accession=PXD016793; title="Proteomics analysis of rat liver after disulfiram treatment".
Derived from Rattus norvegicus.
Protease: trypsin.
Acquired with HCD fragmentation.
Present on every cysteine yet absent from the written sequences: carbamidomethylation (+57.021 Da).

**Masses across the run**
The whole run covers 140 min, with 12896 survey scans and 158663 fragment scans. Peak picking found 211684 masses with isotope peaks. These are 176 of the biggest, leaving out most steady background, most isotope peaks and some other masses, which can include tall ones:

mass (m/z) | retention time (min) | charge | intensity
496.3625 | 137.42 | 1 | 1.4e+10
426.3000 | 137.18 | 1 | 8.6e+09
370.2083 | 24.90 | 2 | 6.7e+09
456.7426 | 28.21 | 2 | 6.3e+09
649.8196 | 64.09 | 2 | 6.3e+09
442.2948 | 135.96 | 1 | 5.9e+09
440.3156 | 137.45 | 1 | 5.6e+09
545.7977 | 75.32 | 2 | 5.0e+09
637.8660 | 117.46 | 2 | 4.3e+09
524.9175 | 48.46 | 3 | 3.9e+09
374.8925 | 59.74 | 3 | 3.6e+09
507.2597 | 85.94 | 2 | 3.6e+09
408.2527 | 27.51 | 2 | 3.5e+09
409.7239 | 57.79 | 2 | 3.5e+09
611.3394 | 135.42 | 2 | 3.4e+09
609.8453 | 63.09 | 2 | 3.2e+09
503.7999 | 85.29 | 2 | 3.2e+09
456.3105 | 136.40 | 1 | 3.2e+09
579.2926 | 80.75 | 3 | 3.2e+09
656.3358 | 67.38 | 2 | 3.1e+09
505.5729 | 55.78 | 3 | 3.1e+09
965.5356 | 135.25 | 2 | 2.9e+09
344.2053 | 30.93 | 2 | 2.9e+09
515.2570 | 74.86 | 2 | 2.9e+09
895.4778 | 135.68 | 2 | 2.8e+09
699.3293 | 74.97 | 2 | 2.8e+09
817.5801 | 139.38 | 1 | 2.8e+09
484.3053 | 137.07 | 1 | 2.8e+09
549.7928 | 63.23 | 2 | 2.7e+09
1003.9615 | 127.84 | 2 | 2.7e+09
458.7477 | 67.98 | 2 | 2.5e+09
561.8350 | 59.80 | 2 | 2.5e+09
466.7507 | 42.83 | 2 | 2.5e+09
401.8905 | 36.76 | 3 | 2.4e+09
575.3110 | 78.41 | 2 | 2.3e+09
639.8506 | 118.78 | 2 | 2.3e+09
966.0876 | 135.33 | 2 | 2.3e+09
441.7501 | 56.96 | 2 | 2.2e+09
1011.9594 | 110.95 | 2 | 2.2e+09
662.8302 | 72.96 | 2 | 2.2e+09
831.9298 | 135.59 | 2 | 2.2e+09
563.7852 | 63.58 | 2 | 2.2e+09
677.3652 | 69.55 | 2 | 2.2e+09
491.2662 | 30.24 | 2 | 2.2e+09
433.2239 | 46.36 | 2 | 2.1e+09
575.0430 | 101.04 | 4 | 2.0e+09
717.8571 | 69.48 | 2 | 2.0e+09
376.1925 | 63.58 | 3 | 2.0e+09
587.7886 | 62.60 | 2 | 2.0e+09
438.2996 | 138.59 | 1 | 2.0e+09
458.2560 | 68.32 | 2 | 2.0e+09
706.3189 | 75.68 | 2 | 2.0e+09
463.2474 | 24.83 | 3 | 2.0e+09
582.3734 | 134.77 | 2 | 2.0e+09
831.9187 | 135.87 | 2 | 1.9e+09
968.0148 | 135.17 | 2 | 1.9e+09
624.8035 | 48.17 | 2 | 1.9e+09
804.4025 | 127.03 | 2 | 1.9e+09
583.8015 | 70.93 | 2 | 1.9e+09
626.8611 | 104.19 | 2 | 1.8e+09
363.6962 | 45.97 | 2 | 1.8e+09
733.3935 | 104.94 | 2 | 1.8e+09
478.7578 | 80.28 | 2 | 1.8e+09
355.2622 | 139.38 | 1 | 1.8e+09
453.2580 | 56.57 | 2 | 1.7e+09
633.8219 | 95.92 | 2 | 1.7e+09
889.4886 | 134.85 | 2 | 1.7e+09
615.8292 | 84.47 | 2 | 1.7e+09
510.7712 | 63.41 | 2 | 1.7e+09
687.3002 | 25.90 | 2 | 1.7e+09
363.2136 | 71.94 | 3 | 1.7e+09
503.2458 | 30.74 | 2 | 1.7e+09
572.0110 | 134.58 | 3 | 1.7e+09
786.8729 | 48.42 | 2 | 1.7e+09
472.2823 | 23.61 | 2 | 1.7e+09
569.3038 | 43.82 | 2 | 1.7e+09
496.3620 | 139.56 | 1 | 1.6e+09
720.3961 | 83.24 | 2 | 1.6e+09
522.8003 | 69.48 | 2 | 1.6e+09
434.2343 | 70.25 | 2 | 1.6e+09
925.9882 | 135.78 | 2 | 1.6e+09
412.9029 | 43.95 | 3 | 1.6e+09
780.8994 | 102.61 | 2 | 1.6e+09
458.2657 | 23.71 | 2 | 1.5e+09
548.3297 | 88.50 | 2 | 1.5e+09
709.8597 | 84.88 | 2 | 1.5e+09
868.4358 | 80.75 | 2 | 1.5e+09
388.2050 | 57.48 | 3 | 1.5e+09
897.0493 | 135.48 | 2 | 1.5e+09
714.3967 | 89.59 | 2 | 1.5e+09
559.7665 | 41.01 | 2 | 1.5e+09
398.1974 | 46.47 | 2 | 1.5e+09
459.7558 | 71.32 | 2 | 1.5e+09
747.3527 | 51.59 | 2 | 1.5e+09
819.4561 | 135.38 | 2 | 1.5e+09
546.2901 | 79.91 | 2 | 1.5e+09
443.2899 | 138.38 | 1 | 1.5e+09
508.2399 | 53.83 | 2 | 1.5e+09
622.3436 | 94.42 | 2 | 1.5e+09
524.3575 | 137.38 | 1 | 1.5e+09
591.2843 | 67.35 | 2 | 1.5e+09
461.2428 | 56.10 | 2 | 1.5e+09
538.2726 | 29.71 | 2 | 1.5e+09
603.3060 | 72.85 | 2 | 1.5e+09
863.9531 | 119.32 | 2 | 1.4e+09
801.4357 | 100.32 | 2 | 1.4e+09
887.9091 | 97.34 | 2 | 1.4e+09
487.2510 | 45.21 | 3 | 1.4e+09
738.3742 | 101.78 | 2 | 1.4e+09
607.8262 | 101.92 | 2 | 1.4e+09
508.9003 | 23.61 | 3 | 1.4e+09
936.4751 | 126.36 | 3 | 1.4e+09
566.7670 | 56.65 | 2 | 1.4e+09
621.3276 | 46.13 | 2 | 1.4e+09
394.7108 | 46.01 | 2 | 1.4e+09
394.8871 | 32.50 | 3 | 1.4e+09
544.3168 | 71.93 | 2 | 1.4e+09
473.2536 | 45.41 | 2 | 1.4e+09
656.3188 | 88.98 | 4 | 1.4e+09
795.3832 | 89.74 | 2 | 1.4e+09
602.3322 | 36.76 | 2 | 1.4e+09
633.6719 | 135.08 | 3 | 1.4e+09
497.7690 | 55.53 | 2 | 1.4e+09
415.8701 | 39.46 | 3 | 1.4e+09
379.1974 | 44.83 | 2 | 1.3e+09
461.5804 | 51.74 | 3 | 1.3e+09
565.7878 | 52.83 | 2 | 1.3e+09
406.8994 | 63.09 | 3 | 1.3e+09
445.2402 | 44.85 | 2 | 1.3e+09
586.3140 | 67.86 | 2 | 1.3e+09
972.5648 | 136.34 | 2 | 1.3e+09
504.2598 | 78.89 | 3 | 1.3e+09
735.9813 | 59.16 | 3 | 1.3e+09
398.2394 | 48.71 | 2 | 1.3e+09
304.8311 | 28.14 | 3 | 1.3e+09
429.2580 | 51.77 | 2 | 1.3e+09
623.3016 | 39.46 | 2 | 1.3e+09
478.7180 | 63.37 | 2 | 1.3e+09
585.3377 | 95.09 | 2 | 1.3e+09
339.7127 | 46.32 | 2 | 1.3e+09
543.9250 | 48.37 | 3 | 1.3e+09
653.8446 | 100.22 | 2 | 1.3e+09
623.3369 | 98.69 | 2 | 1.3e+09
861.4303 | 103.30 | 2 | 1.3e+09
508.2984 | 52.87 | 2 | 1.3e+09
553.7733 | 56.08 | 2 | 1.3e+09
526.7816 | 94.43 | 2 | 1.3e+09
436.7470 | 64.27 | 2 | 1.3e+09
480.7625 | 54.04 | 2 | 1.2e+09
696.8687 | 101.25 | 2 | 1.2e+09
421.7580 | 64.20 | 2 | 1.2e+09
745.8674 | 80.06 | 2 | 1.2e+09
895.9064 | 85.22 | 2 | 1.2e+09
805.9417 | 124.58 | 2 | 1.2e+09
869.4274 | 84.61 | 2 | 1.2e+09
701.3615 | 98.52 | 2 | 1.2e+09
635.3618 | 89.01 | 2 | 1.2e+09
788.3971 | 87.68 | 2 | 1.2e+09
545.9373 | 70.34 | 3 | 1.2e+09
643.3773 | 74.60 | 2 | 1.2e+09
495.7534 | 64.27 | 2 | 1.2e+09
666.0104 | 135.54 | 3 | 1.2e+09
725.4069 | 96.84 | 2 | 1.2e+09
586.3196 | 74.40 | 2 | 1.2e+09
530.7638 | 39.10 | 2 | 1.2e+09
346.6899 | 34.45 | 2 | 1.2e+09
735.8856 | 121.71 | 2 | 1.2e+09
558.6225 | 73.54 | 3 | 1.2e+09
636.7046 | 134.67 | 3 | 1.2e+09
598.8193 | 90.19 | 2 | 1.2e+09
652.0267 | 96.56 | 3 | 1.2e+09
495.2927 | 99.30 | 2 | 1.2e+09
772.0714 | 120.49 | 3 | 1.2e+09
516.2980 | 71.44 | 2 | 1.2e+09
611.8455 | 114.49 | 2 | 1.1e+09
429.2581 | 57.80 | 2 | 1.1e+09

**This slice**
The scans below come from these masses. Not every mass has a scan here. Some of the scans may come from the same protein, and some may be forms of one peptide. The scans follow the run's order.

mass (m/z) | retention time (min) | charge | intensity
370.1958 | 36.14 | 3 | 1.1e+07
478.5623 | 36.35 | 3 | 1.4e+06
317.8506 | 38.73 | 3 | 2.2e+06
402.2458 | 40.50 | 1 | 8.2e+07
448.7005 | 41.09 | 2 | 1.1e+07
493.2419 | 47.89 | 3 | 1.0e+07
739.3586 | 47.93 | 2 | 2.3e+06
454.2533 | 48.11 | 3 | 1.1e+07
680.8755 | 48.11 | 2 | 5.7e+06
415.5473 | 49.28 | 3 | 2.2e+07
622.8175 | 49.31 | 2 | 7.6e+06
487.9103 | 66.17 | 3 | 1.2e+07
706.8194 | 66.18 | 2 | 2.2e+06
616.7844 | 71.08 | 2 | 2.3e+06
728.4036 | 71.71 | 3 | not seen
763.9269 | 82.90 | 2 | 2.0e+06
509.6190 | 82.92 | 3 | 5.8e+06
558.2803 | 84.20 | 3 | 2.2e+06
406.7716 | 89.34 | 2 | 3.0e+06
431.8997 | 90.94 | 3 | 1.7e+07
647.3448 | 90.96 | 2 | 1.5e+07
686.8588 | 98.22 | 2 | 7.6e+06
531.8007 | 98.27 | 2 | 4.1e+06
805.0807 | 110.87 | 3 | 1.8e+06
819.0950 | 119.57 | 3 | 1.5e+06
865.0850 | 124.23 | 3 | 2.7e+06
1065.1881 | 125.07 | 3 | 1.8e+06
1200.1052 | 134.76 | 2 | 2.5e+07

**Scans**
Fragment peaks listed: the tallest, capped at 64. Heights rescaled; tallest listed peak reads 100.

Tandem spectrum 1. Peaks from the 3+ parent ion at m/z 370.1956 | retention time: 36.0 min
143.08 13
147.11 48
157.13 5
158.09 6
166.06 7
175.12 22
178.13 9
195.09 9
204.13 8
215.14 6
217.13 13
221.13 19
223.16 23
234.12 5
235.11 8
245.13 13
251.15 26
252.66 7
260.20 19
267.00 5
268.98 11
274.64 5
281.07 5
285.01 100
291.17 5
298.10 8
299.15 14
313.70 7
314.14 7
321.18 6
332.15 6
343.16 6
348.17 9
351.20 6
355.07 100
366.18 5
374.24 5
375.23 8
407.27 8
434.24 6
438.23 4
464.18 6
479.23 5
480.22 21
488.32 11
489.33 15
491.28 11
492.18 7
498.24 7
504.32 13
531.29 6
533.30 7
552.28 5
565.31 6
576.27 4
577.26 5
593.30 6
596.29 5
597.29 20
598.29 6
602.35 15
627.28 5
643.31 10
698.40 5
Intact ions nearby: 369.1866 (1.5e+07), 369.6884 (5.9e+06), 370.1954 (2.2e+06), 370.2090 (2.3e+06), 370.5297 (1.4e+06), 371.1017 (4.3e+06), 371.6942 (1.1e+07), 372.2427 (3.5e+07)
Marked peaks:
147.11 y1
204.13 y3++
252.66 y4++
260.20 y2
407.27 y3
498.24 y8++
504.32 y4
698.40 y6
Possible identities:
1. LCHGHPFLK - fairly high, 90%
Source protein: Acetyl-coenzyme A thioesterase (Acot12, Q99NB7)

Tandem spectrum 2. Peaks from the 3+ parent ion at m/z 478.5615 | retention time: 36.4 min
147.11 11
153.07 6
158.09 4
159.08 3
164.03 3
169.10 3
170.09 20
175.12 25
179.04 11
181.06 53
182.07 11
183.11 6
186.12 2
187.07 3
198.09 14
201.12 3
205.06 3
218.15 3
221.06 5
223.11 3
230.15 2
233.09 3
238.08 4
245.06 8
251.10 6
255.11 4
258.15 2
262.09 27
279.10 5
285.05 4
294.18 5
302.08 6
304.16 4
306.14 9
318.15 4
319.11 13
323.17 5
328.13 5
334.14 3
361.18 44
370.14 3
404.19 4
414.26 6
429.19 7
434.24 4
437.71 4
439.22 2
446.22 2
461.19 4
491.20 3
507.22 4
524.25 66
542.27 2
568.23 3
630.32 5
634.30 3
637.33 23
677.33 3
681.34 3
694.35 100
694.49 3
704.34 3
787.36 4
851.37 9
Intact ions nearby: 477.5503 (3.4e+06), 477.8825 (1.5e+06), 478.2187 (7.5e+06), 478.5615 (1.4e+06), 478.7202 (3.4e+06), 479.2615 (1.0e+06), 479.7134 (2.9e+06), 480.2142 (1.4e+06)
Marked peaks: no assignments
Possible identities: unidentified
Part of the spectrum fits: NM[Oxidation]GLYGER [z=2] - y1 175.12, b2 262.09, y2 304.16, b3 319.11, y3 361.18, y4 524.25, y5 637.33, y6 694.35

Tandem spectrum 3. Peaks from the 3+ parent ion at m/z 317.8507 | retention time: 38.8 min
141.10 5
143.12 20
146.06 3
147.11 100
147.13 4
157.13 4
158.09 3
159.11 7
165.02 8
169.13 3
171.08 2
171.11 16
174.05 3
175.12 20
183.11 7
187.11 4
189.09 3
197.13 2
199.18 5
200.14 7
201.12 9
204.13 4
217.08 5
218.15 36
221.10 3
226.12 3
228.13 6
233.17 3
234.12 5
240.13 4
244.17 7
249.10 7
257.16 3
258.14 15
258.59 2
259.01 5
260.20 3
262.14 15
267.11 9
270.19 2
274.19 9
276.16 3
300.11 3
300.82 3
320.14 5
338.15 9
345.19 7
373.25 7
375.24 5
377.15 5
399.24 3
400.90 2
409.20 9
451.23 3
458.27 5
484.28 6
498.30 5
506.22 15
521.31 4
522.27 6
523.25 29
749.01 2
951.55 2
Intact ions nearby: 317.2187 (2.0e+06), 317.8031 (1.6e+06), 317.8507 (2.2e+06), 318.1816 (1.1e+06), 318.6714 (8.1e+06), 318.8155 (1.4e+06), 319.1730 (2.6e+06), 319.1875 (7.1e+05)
Marked peaks:
158.09 y1-NH3
175.12 y1
226.12 b4++
249.10 b2-H2O
257.16 y2-NH3
267.11 b2
274.19 y2
320.14 b3-H2O
338.15 b3
373.25 y3
451.23 b4
484.28 y4-NH3
Possible identities:
1. EHALQVVR - high, 99%
Source protein: Dolichyl pyrophosphate Man9GlcNAc2 alpha-1,3-glucosyltransferase (Alg6, Q3T1L5)

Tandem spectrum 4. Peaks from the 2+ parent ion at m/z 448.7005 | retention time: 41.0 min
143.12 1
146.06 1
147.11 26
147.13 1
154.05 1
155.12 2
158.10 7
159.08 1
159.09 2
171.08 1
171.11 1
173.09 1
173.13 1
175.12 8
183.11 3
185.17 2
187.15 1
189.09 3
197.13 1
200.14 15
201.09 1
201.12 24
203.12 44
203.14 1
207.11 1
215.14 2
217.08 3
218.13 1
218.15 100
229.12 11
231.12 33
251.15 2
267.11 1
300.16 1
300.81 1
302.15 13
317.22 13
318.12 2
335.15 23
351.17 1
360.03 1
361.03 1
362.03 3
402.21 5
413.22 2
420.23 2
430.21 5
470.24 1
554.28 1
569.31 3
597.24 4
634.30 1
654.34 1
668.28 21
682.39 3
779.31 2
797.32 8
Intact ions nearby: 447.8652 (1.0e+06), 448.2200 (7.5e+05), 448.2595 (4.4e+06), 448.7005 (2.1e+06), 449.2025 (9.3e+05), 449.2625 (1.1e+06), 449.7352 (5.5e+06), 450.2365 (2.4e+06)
Marked peaks:
175.12 y1
201.12 a2
229.12 b2
300.16 b3
318.12 y2-NH3
335.15 y2
597.24 y4
668.28 y5
779.31 y6-H2O
797.32 y6
Possible identities:
1. VEAFDCR - high, 99%
Source protein: Acetyl-coenzyme A thioesterase (Acot12, Q99NB7)

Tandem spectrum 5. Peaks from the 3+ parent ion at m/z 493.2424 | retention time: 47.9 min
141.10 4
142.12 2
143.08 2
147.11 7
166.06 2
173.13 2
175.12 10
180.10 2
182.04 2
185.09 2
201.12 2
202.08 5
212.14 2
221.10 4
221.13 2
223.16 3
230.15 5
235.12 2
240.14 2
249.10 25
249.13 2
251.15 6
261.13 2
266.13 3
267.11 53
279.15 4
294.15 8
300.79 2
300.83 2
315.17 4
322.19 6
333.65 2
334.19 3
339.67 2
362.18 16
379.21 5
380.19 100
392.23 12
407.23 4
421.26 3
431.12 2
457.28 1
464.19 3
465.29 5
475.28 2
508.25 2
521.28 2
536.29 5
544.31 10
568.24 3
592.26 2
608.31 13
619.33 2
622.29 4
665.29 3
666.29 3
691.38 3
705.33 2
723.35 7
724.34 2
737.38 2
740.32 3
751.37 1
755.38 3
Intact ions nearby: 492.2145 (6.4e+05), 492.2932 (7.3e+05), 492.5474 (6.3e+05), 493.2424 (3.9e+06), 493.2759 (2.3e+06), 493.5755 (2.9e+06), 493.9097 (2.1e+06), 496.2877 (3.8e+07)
Marked peaks:
147.11 y1
230.15 y2-CH4SO
294.15 y2
362.18 b6++
379.21 b3
407.23 y3
457.28 y4-CH4SO
508.25 b4
521.28 y4
544.31 y5-CH4SO
608.31 y5
622.29 b5
691.38 y6-CH4SO
705.33 b6-H2O
723.35 b6
737.38 y6-H2O
755.38 y6
Possible identities:
1. LQHENTFSNIM[Oxidation]K - high, 99%
Source protein: Acetyl-coenzyme A thioesterase (Acot12, Q99NB7)

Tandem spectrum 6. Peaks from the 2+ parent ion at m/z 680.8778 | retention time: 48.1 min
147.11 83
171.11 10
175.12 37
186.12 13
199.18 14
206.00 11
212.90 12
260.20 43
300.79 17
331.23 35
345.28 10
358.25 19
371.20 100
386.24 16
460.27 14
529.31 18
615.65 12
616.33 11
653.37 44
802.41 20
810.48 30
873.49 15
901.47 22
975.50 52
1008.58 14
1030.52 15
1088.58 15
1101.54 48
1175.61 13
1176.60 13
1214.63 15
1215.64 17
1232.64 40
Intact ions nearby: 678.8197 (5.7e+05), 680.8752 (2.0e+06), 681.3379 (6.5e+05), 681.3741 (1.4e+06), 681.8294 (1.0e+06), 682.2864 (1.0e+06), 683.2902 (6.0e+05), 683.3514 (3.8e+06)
Marked peaks:
147.11 y1
186.12 b2
260.20 y2
331.23 y3
358.25 a4
386.24 b4
460.27 y4
802.41 b8
901.47 b9
975.50 y9
1030.52 b10
1088.58 y10
1101.54 b11
1175.61 y11
1214.63 b12
1215.64 y12-NH3
1232.64 y12
Possible identities:
1. KGSISNTNVEALK - high, 99%
Source protein: Acetyl-coenzyme A thioesterase (Acot12, Q99NB7)

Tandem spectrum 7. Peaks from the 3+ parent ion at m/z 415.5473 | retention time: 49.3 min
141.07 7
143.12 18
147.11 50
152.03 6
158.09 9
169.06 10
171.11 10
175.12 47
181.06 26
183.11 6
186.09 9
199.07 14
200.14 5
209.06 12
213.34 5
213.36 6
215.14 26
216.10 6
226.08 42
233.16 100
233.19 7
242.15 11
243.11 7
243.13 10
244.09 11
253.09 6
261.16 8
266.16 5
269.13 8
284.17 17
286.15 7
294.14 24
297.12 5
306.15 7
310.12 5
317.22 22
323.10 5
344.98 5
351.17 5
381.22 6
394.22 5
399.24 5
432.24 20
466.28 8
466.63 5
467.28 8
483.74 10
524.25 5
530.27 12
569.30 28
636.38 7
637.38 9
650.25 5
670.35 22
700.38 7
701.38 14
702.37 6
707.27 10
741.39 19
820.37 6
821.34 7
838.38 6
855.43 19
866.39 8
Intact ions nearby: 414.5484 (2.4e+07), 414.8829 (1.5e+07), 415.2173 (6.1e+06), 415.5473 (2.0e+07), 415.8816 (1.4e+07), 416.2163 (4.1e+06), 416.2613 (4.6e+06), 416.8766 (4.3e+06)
Marked peaks:
147.11 y1
233.16 a2
261.16 b2
310.12 int(HDG)
317.22 y3
432.24 y4
483.74 y9-H2O++
569.30 y5
670.35 y6
741.39 y7
855.43 y8
Possible identities:
1. FIENATHDGLK - high, 99%
Source protein: Acetyl-coenzyme A thioesterase (Acot12, Q99NB7)

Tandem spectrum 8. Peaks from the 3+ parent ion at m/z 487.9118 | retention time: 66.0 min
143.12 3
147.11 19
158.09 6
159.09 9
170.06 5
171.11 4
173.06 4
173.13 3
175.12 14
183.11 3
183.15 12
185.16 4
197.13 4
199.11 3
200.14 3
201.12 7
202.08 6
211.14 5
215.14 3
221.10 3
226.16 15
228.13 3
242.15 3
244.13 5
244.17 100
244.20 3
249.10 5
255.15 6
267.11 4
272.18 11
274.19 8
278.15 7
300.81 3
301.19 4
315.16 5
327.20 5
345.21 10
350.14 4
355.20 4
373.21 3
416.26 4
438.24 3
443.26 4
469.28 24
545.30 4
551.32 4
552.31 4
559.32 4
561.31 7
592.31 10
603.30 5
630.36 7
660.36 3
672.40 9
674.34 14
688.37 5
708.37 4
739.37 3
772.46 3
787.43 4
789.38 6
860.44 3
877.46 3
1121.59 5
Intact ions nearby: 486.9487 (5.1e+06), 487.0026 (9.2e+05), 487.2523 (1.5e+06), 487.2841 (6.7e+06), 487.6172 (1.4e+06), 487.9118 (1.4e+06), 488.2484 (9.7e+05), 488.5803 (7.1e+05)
Relative to scan 5, the neutral mass is about 15.99 Da lighter. Shared peaks include that scan's y1. Shifted by that mass: scan 5's y2 to 278.15, y5 to 592.31.
Marked peaks:
147.11 y1
242.15 b2
278.15 y2
592.31 y5
Possible identities:
1. LQHENTFSNIMK - fairly high, 90%
Source protein: Acetyl-coenzyme A thioesterase (Acot12, Q99NB7)

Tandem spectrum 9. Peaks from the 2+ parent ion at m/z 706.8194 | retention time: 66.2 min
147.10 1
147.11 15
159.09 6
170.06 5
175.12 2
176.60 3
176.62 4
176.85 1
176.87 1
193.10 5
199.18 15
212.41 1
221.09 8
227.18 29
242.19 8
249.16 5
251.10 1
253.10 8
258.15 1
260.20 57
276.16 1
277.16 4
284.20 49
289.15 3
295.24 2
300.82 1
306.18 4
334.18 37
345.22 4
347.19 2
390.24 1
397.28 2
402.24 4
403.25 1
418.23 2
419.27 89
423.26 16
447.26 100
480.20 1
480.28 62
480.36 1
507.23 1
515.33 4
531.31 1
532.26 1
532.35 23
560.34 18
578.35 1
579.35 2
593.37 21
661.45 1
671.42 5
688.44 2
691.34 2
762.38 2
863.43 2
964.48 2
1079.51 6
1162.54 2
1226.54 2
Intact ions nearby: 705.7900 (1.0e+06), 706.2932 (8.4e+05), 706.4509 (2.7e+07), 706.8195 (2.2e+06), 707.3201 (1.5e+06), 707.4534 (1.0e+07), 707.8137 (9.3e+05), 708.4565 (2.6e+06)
Marked peaks:
147.11 y1
159.09 Imm-W
258.15 y2-H2O
276.16 y2
347.19 y3
418.23 y4
531.31 y5
691.34 y6
762.38 y7
863.43 y8
964.48 y9
1079.51 y10
1162.54 y11-CH4SO
1226.54 y11
Possible identities:
1. WM[Oxidation]DTTACLAAEK - fairly high, 90%
Source protein: Acetyl-coenzyme A thioesterase (Acot12, Q99NB7)

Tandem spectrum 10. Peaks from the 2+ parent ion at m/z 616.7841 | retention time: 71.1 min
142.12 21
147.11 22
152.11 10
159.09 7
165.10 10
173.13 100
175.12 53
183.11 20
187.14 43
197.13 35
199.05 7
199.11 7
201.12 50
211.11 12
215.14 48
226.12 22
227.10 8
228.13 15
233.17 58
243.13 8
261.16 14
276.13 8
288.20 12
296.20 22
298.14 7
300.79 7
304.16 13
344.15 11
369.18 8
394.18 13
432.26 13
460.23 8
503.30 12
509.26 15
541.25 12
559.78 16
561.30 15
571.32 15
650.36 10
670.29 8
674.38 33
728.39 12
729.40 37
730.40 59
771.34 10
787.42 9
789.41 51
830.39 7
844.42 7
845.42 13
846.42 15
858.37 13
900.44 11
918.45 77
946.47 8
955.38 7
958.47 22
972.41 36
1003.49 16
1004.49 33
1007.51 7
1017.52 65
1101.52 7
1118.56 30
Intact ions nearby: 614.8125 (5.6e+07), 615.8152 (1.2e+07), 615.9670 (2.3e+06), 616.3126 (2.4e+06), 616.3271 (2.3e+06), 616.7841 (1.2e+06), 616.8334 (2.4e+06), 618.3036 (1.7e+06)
Marked peaks:
147.11 y1
233.17 a2
261.16 b2
394.18 y3
541.25 y4
670.29 y5
771.34 y6
858.37 y7
955.38 y8-NH3
972.41 y8
Possible identities:
1. FLNSTEFCSK - fairly high, 90%
Source protein: Progestin and adipoQ receptor family member 9 (Paqr9, A0ABK0LBD5)

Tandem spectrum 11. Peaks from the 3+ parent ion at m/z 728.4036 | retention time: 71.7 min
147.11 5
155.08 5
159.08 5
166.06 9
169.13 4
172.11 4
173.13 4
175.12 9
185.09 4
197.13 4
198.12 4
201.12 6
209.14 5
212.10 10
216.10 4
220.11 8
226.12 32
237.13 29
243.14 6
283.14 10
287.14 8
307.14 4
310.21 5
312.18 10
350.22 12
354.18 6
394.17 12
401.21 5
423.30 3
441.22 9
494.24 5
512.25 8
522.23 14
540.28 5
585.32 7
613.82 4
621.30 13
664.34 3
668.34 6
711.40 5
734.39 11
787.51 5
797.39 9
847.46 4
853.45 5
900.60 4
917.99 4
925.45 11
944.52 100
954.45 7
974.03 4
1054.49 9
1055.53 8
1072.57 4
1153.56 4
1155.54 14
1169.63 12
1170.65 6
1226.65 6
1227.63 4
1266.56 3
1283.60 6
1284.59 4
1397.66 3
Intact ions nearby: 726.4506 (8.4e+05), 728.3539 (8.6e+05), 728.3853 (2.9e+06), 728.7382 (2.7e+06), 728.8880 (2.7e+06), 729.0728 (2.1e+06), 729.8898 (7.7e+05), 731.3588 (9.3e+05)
Marked peaks:
175.12 y1
209.14 a2
237.13 b2
310.21 int(PVL)
312.18 y2
350.22 b3
423.30 int(PVLL)
441.22 y3
494.24 int(QVEH)
540.28 y4
668.34 y5
787.51 b7
797.39 y6
853.45 y14++
900.60 b8
925.45 y7
974.03 y16++
1054.49 y8
1155.54 y9
1266.56 y10-NH3
1283.60 y10
Possible identities:
1. VHLKPVLLQTEQEQVEHR - high, 99%
Source protein: Acetyl-coenzyme A thioesterase (Acot12, Q99NB7)
Likely interfering peptide: ASAGPQPLLVQSCK [z=2] - y1 147.11, b2 159.08, b4 287.14, y2 307.14, y3 394.17, b6 512.25, y4 522.23, y6 734.39, y7 847.46, y8 944.52, y9 1072.57, y10 1169.63, y11 1226.65

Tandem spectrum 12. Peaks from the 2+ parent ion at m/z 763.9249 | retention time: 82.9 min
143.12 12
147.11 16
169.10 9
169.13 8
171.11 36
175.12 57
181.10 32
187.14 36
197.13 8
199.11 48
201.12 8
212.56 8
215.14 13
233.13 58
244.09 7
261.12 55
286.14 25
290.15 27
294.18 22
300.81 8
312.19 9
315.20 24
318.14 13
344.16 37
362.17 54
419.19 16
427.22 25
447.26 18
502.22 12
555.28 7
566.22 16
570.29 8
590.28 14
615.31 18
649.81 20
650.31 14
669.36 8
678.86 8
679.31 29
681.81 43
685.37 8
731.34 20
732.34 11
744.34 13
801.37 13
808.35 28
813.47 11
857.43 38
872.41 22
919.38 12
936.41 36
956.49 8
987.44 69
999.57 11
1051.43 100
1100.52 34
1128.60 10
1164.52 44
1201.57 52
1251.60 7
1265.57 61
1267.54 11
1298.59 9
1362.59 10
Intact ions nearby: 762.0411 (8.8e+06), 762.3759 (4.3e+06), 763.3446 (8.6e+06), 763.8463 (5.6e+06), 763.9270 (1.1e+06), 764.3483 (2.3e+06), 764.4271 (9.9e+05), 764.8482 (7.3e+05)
Marked peaks:
143.12 a2
147.11 y1
171.11 b2
201.12 y2-NH3
286.14 b3
315.20 y3
615.31 b6
678.86 y12++
813.47 y7
999.57 y9
Possible identities:
1. AVDLESVKEQLPAK - fairly high, 90%
Source protein: Microtubule-associated protein 4 (Map4, Q5M7W5)
Likely interfering peptide: YPTIDQELM[Oxidation]EDR [z=2] - y1 175.12, b2 261.12, y2 290.15, b3 362.17, y3 419.19, y4 566.22, y5 679.31, y6 808.35, y7 936.41, y8 1051.43, y9 1164.52, y10 1265.57

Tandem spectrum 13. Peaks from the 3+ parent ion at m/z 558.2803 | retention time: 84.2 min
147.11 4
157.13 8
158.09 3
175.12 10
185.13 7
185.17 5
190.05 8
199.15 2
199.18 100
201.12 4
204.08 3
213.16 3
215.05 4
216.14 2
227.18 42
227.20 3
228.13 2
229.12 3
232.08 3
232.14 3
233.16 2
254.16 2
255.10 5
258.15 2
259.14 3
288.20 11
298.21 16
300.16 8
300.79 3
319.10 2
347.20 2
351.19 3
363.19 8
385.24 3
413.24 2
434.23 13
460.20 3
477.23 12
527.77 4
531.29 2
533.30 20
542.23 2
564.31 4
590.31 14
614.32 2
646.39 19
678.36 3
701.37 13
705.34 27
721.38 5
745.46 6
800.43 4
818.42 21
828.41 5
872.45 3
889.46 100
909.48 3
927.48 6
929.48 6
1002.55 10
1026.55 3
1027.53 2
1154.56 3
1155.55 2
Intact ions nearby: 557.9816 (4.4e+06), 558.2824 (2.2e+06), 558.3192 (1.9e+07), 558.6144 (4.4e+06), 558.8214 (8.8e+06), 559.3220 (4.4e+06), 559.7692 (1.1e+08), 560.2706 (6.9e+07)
Marked peaks:
158.09 y1-NH3
175.12 y1
204.08 a2
232.08 b2
288.20 y2
531.29 y4
678.36 y5
721.38 y12++
Possible identities:
1. ACPRPEGLNFQDLR - medium, 65%
2. something else - very low, 35%
Source protein: Replication protein A 32 kDa subunit (Rpa2, Q63528), if the peptide is right

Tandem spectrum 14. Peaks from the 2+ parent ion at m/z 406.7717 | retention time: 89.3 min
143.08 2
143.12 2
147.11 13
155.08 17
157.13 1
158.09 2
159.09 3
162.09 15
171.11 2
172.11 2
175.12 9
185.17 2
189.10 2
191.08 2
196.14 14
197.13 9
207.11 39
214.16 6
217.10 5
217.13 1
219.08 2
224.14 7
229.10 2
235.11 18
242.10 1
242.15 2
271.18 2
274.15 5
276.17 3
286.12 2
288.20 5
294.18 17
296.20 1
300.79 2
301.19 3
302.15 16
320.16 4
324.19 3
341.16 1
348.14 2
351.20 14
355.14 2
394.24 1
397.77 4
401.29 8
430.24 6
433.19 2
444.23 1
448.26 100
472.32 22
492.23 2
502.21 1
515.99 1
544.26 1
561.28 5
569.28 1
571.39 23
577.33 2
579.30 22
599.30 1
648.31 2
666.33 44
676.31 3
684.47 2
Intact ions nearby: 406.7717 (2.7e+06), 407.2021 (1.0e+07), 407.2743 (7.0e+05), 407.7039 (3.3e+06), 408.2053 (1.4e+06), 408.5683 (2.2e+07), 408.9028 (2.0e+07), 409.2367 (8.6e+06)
Marked peaks:
158.09 y1-NH3
175.12 y1
214.16 a2
224.14 b2-H2O
242.15 b2
271.18 y2-NH3
288.20 y2
324.19 b3-NH3
394.24 b4-H2O
397.77 prec-H2O++
401.29 y3
472.32 y4
571.39 y5
684.47 y6
Possible identities:
1. QLVALLR - fairly high, 95%
Source protein: Epsin-1 (Epn1, O88339) (or a close relative)
Likely interfering peptide: FSMPGFK [z=2] - y1 147.11, b2 235.11, y2 294.18, y3 351.20, y4 448.26, y5 579.30, y6 666.33

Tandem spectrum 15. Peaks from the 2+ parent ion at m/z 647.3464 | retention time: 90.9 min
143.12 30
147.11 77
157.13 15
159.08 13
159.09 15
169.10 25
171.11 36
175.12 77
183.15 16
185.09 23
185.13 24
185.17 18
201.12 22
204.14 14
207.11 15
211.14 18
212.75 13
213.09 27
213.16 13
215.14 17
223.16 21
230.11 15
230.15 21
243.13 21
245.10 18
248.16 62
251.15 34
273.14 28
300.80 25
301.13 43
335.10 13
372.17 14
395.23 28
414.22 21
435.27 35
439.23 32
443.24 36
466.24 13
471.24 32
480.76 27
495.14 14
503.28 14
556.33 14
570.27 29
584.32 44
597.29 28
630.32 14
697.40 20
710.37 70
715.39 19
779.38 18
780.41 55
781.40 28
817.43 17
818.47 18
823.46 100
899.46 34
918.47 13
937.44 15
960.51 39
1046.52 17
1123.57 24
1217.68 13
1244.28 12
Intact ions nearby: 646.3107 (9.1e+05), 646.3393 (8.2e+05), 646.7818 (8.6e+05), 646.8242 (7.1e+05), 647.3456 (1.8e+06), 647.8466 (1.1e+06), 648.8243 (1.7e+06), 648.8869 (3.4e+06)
Marked peaks:
143.12 a2
147.11 y1
171.11 b2
201.12 int(LS)
223.16 int(HL-CO)
230.15 y2-H2O
248.16 y2
251.15 int(HL)
273.14 int(YH-CO)
301.13 int(YH)
372.17 int(AYH)
395.23 y3
414.22 int(YHL)
443.24 a4
471.24 b4
480.76 y8++
556.33 a5
584.32 b5
597.29 y5
697.40 b6
710.37 y6
823.46 y7
899.46 b8
960.51 y8
1046.52 b9
1123.57 y9
Possible identities:
1. VAYHLLSDFTK - high, 99%
Source protein: Acetyl-coenzyme A thioesterase (Acot12, Q99NB7)

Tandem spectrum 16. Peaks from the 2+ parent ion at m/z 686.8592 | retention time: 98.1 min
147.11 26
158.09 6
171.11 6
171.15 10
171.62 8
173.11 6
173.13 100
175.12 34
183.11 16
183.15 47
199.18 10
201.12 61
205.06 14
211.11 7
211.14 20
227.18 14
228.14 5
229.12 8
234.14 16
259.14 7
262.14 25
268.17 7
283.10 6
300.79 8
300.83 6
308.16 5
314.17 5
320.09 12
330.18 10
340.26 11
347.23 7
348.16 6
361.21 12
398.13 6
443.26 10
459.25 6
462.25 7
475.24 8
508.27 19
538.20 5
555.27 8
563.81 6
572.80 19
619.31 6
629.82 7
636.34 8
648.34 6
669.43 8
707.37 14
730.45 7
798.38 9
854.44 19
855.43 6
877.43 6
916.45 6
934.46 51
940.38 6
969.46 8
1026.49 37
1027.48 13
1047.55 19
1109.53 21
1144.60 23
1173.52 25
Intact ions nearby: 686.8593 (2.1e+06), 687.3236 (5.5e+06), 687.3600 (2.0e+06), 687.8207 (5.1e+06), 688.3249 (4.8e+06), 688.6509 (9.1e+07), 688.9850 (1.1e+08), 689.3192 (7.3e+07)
Marked peaks:
147.11 y1
201.12 a2
211.11 b2-H2O
229.12 b2
234.14 y2
268.17 int(PLG)
308.16 b3-H2O
347.23 y3
462.25 y4
563.81 y10-H2O++
572.80 y10++
648.34 y5
707.37 b7-H2O
877.43 y7
916.45 y8-H2O
934.46 y8
1026.49 b9
1047.55 y9
1144.60 y10
Possible identities:
1. EVPLGTQWDISK - high, 99%
Source protein: Acetyl-coenzyme A thioesterase (Acot12, Q99NB7)
Likely interfering peptide: TVM[Oxidation]GDFAQFVDK [z=2] - y2 262.14, b3 348.16, y3 361.21, y4 508.27, y5 636.34, y7 854.44, y8 969.46, y10 1173.52

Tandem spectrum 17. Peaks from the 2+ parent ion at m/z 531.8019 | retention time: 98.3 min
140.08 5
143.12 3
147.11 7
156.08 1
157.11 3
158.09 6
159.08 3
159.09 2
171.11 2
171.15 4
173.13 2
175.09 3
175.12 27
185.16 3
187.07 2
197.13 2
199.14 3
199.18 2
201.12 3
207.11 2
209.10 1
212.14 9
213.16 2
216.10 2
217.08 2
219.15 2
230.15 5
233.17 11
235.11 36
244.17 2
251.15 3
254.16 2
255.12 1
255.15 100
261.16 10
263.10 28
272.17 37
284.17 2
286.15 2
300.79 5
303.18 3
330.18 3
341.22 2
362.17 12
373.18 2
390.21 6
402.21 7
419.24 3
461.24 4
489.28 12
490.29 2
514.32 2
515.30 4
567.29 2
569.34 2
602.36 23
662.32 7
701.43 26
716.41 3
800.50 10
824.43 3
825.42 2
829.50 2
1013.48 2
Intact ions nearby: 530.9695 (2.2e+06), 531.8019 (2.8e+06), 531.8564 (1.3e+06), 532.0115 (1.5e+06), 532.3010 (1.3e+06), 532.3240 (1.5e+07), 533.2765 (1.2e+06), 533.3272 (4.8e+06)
Marked peaks:
157.11 y1-H2O
158.09 y1-NH3
171.15 int(VV-CO)
175.12 y1
185.16 int(VL-CO)
199.14 int(VV)
213.16 int(VL)
216.10 int(SQ)
235.11 a2
263.10 b2
286.15 y2-NH3
303.18 y2
362.17 b3
373.18 y3-NH3
390.21 y3
461.24 b4
489.28 y4
602.36 y5
701.43 y6
800.50 y7
Possible identities:
1. DFVVLVSQR - high, 99%
Source protein: Acetyl-coenzyme A thioesterase (Acot12, Q99NB7)

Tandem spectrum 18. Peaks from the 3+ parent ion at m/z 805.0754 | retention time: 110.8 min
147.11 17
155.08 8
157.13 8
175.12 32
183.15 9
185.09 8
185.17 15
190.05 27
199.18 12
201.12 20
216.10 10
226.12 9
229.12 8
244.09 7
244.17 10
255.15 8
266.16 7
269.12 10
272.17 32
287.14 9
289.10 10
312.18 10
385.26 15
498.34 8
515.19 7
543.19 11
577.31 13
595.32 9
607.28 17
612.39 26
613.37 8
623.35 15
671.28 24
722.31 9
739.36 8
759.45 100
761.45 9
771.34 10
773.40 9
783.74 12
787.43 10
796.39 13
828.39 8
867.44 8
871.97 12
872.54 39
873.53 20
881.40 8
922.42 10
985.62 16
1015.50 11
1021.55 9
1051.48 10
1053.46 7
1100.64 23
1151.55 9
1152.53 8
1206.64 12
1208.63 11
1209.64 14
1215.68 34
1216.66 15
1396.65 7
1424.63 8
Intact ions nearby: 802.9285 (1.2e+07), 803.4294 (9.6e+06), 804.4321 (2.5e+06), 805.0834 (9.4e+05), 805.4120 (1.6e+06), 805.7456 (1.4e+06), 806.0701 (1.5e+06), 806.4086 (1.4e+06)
Marked peaks:
175.12 y1
185.09 int(PS)
190.05 b1
201.12 int(DL-CO)
216.10 int(TN)
229.12 int(DL)
255.15 y2-NH3
266.16 int(HK)
272.17 y2
385.26 y3
498.34 y4
515.19 a4
543.19 b4
607.28 b5-CH4SO
612.39 y5
671.28 b5
759.45 y6
771.34 b13++
871.97 y15++
872.54 y7
985.62 y8
1100.64 y9
1215.68 y10
Possible identities:
1. [Acetyl]-M[Oxidation]ESHKPSTNKDDLIFNIIPR - high, 99%
Source protein: Transmembrane protein 126A (Tmem126a, Q5HZA9)

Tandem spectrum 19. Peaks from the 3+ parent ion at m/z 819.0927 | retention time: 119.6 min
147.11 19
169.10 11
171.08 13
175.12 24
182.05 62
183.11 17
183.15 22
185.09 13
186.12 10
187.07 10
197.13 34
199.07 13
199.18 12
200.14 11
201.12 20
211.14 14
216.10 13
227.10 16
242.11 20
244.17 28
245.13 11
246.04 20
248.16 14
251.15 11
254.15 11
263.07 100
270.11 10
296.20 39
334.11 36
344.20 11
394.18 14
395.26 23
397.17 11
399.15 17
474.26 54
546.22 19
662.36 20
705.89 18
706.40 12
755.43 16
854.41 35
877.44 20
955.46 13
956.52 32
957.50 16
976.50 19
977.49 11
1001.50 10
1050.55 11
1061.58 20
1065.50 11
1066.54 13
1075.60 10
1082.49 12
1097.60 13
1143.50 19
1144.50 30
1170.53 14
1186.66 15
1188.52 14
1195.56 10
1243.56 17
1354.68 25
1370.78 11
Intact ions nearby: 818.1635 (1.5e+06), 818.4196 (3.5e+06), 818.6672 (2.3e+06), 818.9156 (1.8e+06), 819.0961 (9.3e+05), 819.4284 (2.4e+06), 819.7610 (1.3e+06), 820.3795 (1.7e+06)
Marked peaks:
147.11 y1
199.07 b2-CH4SO
248.16 y2
263.07 b2
270.11 b3-CH4SO
334.11 b3
474.26 y4
956.52 y18++
1061.58 y20++
1186.66 y11
1370.78 y13
Possible identities:
1. DM[Oxidation]APLPESEVALGKDVVTLPETK - fairly high, 90%
Source protein: Microtubule-associated protein 4 (Map4, Q5M7W5)

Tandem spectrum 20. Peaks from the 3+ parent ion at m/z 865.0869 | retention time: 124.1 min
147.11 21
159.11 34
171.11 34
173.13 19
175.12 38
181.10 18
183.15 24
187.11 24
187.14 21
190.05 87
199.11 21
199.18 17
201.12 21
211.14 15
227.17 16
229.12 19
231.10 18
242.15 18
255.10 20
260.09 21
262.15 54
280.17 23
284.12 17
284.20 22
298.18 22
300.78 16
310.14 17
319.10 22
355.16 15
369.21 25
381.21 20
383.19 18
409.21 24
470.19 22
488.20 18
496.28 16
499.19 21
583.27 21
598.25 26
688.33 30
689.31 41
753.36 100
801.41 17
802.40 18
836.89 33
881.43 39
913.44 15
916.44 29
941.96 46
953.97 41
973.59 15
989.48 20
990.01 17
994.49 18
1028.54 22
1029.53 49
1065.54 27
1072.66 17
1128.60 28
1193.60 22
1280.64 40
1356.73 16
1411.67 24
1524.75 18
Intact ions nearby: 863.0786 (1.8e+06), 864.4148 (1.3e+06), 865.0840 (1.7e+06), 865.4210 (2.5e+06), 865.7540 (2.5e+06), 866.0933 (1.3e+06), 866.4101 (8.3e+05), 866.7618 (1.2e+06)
Marked peaks:
175.12 y1
190.05 b1
255.10 b2-CH4SO
262.15 y2
280.17 int(PTV-H2O)
284.12 int(PGE)
298.18 int(PTV)
319.10 b2
355.16 int(APGE)
369.21 int(PTVA)
383.19 int(PGEV)
496.28 int(PGEVL)
499.19 b4-H2O
598.25 b5-H2O
753.36 y7
881.43 y8
953.97 y18++
989.48 y19++
994.49 y9
1065.54 y10
1193.60 y11
1280.64 y12
1411.67 y13
1524.75 y14
Possible identities:
1. [Acetyl]-M[Oxidation]EPTVAPGEVLMSQAIQPAHADSR - high, 99%
Source protein: Acetyl-coenzyme A thioesterase (Acot12, Q99NB7)

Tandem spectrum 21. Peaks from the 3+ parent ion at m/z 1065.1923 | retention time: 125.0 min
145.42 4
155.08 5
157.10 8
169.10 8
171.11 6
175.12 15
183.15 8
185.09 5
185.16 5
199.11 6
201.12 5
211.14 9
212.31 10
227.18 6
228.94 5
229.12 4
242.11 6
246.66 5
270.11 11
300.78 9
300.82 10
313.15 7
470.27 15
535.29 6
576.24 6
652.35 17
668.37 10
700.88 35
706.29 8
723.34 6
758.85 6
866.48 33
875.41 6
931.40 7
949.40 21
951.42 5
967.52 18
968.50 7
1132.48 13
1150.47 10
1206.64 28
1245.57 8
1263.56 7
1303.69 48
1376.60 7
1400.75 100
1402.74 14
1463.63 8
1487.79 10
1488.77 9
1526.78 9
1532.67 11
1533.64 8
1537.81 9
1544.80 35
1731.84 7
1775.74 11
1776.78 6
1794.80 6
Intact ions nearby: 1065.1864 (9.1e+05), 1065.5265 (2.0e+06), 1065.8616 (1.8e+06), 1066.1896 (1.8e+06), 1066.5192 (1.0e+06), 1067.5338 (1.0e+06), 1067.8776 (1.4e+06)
Marked peaks:
155.08 int(PG)
157.10 a2
169.10 int(PA)
171.11 int(TP-CO)
175.12 y1
185.09 b2
199.11 int(TP)
201.12 int(SL)
242.11 b3
313.15 b4
470.27 y4
535.29 int(PPPAAT)
652.35 y13++
668.37 y6
700.88 y14++
706.29 b7
866.48 y8
931.40 b10-H2O
949.40 b10
967.52 y9
1132.48 b13-H2O
1150.47 b13
1206.64 y12
1245.57 b14-H2O
1263.56 b14
1303.69 y13
1400.75 y14
1463.63 b16
1487.79 y15
1526.78 y16-H2O
1532.67 b17-H2O
1544.80 y16
Possible identities:
1. SPGAFDMSGVGGSLAESVGSPPPAATPTPTPPTR - high, 99%
Source protein: Epsin-1 (Epn1, O88339)

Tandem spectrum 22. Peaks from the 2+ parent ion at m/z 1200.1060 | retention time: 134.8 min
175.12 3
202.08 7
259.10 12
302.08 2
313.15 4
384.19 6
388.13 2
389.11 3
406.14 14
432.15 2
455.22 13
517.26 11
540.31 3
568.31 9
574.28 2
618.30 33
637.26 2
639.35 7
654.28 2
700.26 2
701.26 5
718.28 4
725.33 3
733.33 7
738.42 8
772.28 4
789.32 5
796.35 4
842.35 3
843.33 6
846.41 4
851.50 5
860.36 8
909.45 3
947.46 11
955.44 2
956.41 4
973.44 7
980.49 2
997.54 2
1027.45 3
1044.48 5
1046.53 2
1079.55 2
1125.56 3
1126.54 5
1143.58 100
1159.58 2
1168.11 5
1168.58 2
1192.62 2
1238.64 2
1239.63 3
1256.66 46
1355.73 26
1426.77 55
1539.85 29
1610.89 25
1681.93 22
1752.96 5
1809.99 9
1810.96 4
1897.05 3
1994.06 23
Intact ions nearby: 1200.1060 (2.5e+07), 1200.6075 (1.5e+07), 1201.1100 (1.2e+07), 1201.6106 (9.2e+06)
Marked peaks:
175.12 y1
202.08 b2
259.10 b3
313.15 int(PSGA)
384.19 int(PSGAA)
388.13 b4-H2O
406.14 b4
455.22 int(PSGAAA)
517.26 y4
618.30 y5
654.28 b8-CH4SO
700.26 b8-H2O
701.26 b8-NH3
718.28 b8
725.33 b9-CH4SO
733.33 y6
789.32 b9
796.35 b10-CH4SO
842.35 b10-H2O
843.33 b10-NH3
846.41 y7
860.36 b10
909.45 b11-CH4SO
947.46 y8
956.41 b11-NH3
973.44 b11
980.49 b12-CH4SO
997.54 y20++
1027.45 b12-NH3
1044.48 b12
1046.53 y9
1079.55 b13-CH4SO
1125.56 y10-H2O
1143.58 y10
1168.11 prec-CH4SO++
1192.62 b14-CH4SO
1239.63 y11-NH3
1256.66 y11
1355.73 y12
1426.77 y13
1539.85 y14
1610.89 y15
1681.93 y16
1752.96 y17
1809.99 y18
1994.06 y20
Possible identities:
1. NSGM[Oxidation]PSGAAAIAVLPVTLDTPMNR - high, 99%
Source protein: Dihydropteridine reductase (Qdpr, P11348)

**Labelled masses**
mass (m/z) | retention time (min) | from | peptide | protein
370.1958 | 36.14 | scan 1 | LCHGHPFLK | Acot12
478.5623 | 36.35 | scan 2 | unlabelled | -
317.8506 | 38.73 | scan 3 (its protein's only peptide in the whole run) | EHALQVVR | Alg6 (rests on one peptide)
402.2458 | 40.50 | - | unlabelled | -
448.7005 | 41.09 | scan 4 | VEAFDCR | Acot12
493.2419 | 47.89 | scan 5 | LQHENTFSNIM[Oxidation]K | Acot12
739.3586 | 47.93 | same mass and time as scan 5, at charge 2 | LQHENTFSNIM[Oxidation]K | Acot12
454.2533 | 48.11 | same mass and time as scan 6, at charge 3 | KGSISNTNVEALK | Acot12
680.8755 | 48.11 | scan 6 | KGSISNTNVEALK | Acot12
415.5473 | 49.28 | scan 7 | FIENATHDGLK | Acot12
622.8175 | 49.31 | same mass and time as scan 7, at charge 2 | FIENATHDGLK | Acot12
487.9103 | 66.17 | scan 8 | LQHENTFSNIMK | Acot12
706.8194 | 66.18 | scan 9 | WM[Oxidation]DTTACLAAEK | Acot12
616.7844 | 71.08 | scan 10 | FLNSTEFCSK | Paqr9
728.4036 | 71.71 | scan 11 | VHLKPVLLQTEQEQVEHR | Acot12
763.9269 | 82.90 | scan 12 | AVDLESVKEQLPAK | Map4
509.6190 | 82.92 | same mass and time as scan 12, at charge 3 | AVDLESVKEQLPAK | Map4
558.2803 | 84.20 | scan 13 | ACPRPEGLNFQDLR (uncertain) | Rpa2, if the peptide is right
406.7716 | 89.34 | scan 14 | QLVALLR | Epn1 (or a close relative)
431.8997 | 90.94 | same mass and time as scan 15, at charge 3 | VAYHLLSDFTK | Acot12
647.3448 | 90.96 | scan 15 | VAYHLLSDFTK | Acot12
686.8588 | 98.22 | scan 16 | EVPLGTQWDISK | Acot12
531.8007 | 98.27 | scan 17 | DFVVLVSQR | Acot12
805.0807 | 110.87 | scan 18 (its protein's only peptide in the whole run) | [Acetyl]-M[Oxidation]ESHKPSTNKDDLIFNIIPR | Tmem126a (rests on one peptide)
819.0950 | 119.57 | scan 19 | DM[Oxidation]APLPESEVALGKDVVTLPETK | Map4
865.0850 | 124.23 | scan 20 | [Acetyl]-M[Oxidation]EPTVAPGEVLMSQAIQPAHADSR | Acot12
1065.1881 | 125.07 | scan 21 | SPGAFDMSGVGGSLAESVGSPPPAATPTPTPPTR | Epn1
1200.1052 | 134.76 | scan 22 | NSGM[Oxidation]PSGAAAIAVLPVTLDTPMNR | Qdpr

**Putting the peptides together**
- Scans 1, 4, 5, 6, 7, 8, 9, 11, 15, 16, 17 and 20: 11 peptides of Acetyl-coenzyme A thioesterase (Acot12, Q99NB7). These scans cover residues 1-24, 35-46, 122-139, 149-160, 221-229, 266-272, 337-361, 403-413, 451-459 and 543-553 of its 556 residues.
- Scans 12 and 19: 2 peptides of Microtubule-associated protein 4 (Map4, Q5M7W5). These scans cover residues 226-239 and 476-498 of its 1057 residues.
- Scans 14 and 21: 2 peptides of Epsin-1 (Epn1, O88339). These scans cover residues 129-135 and 434-467 of its 575 residues. 1 of the peptides could also come from a close relative.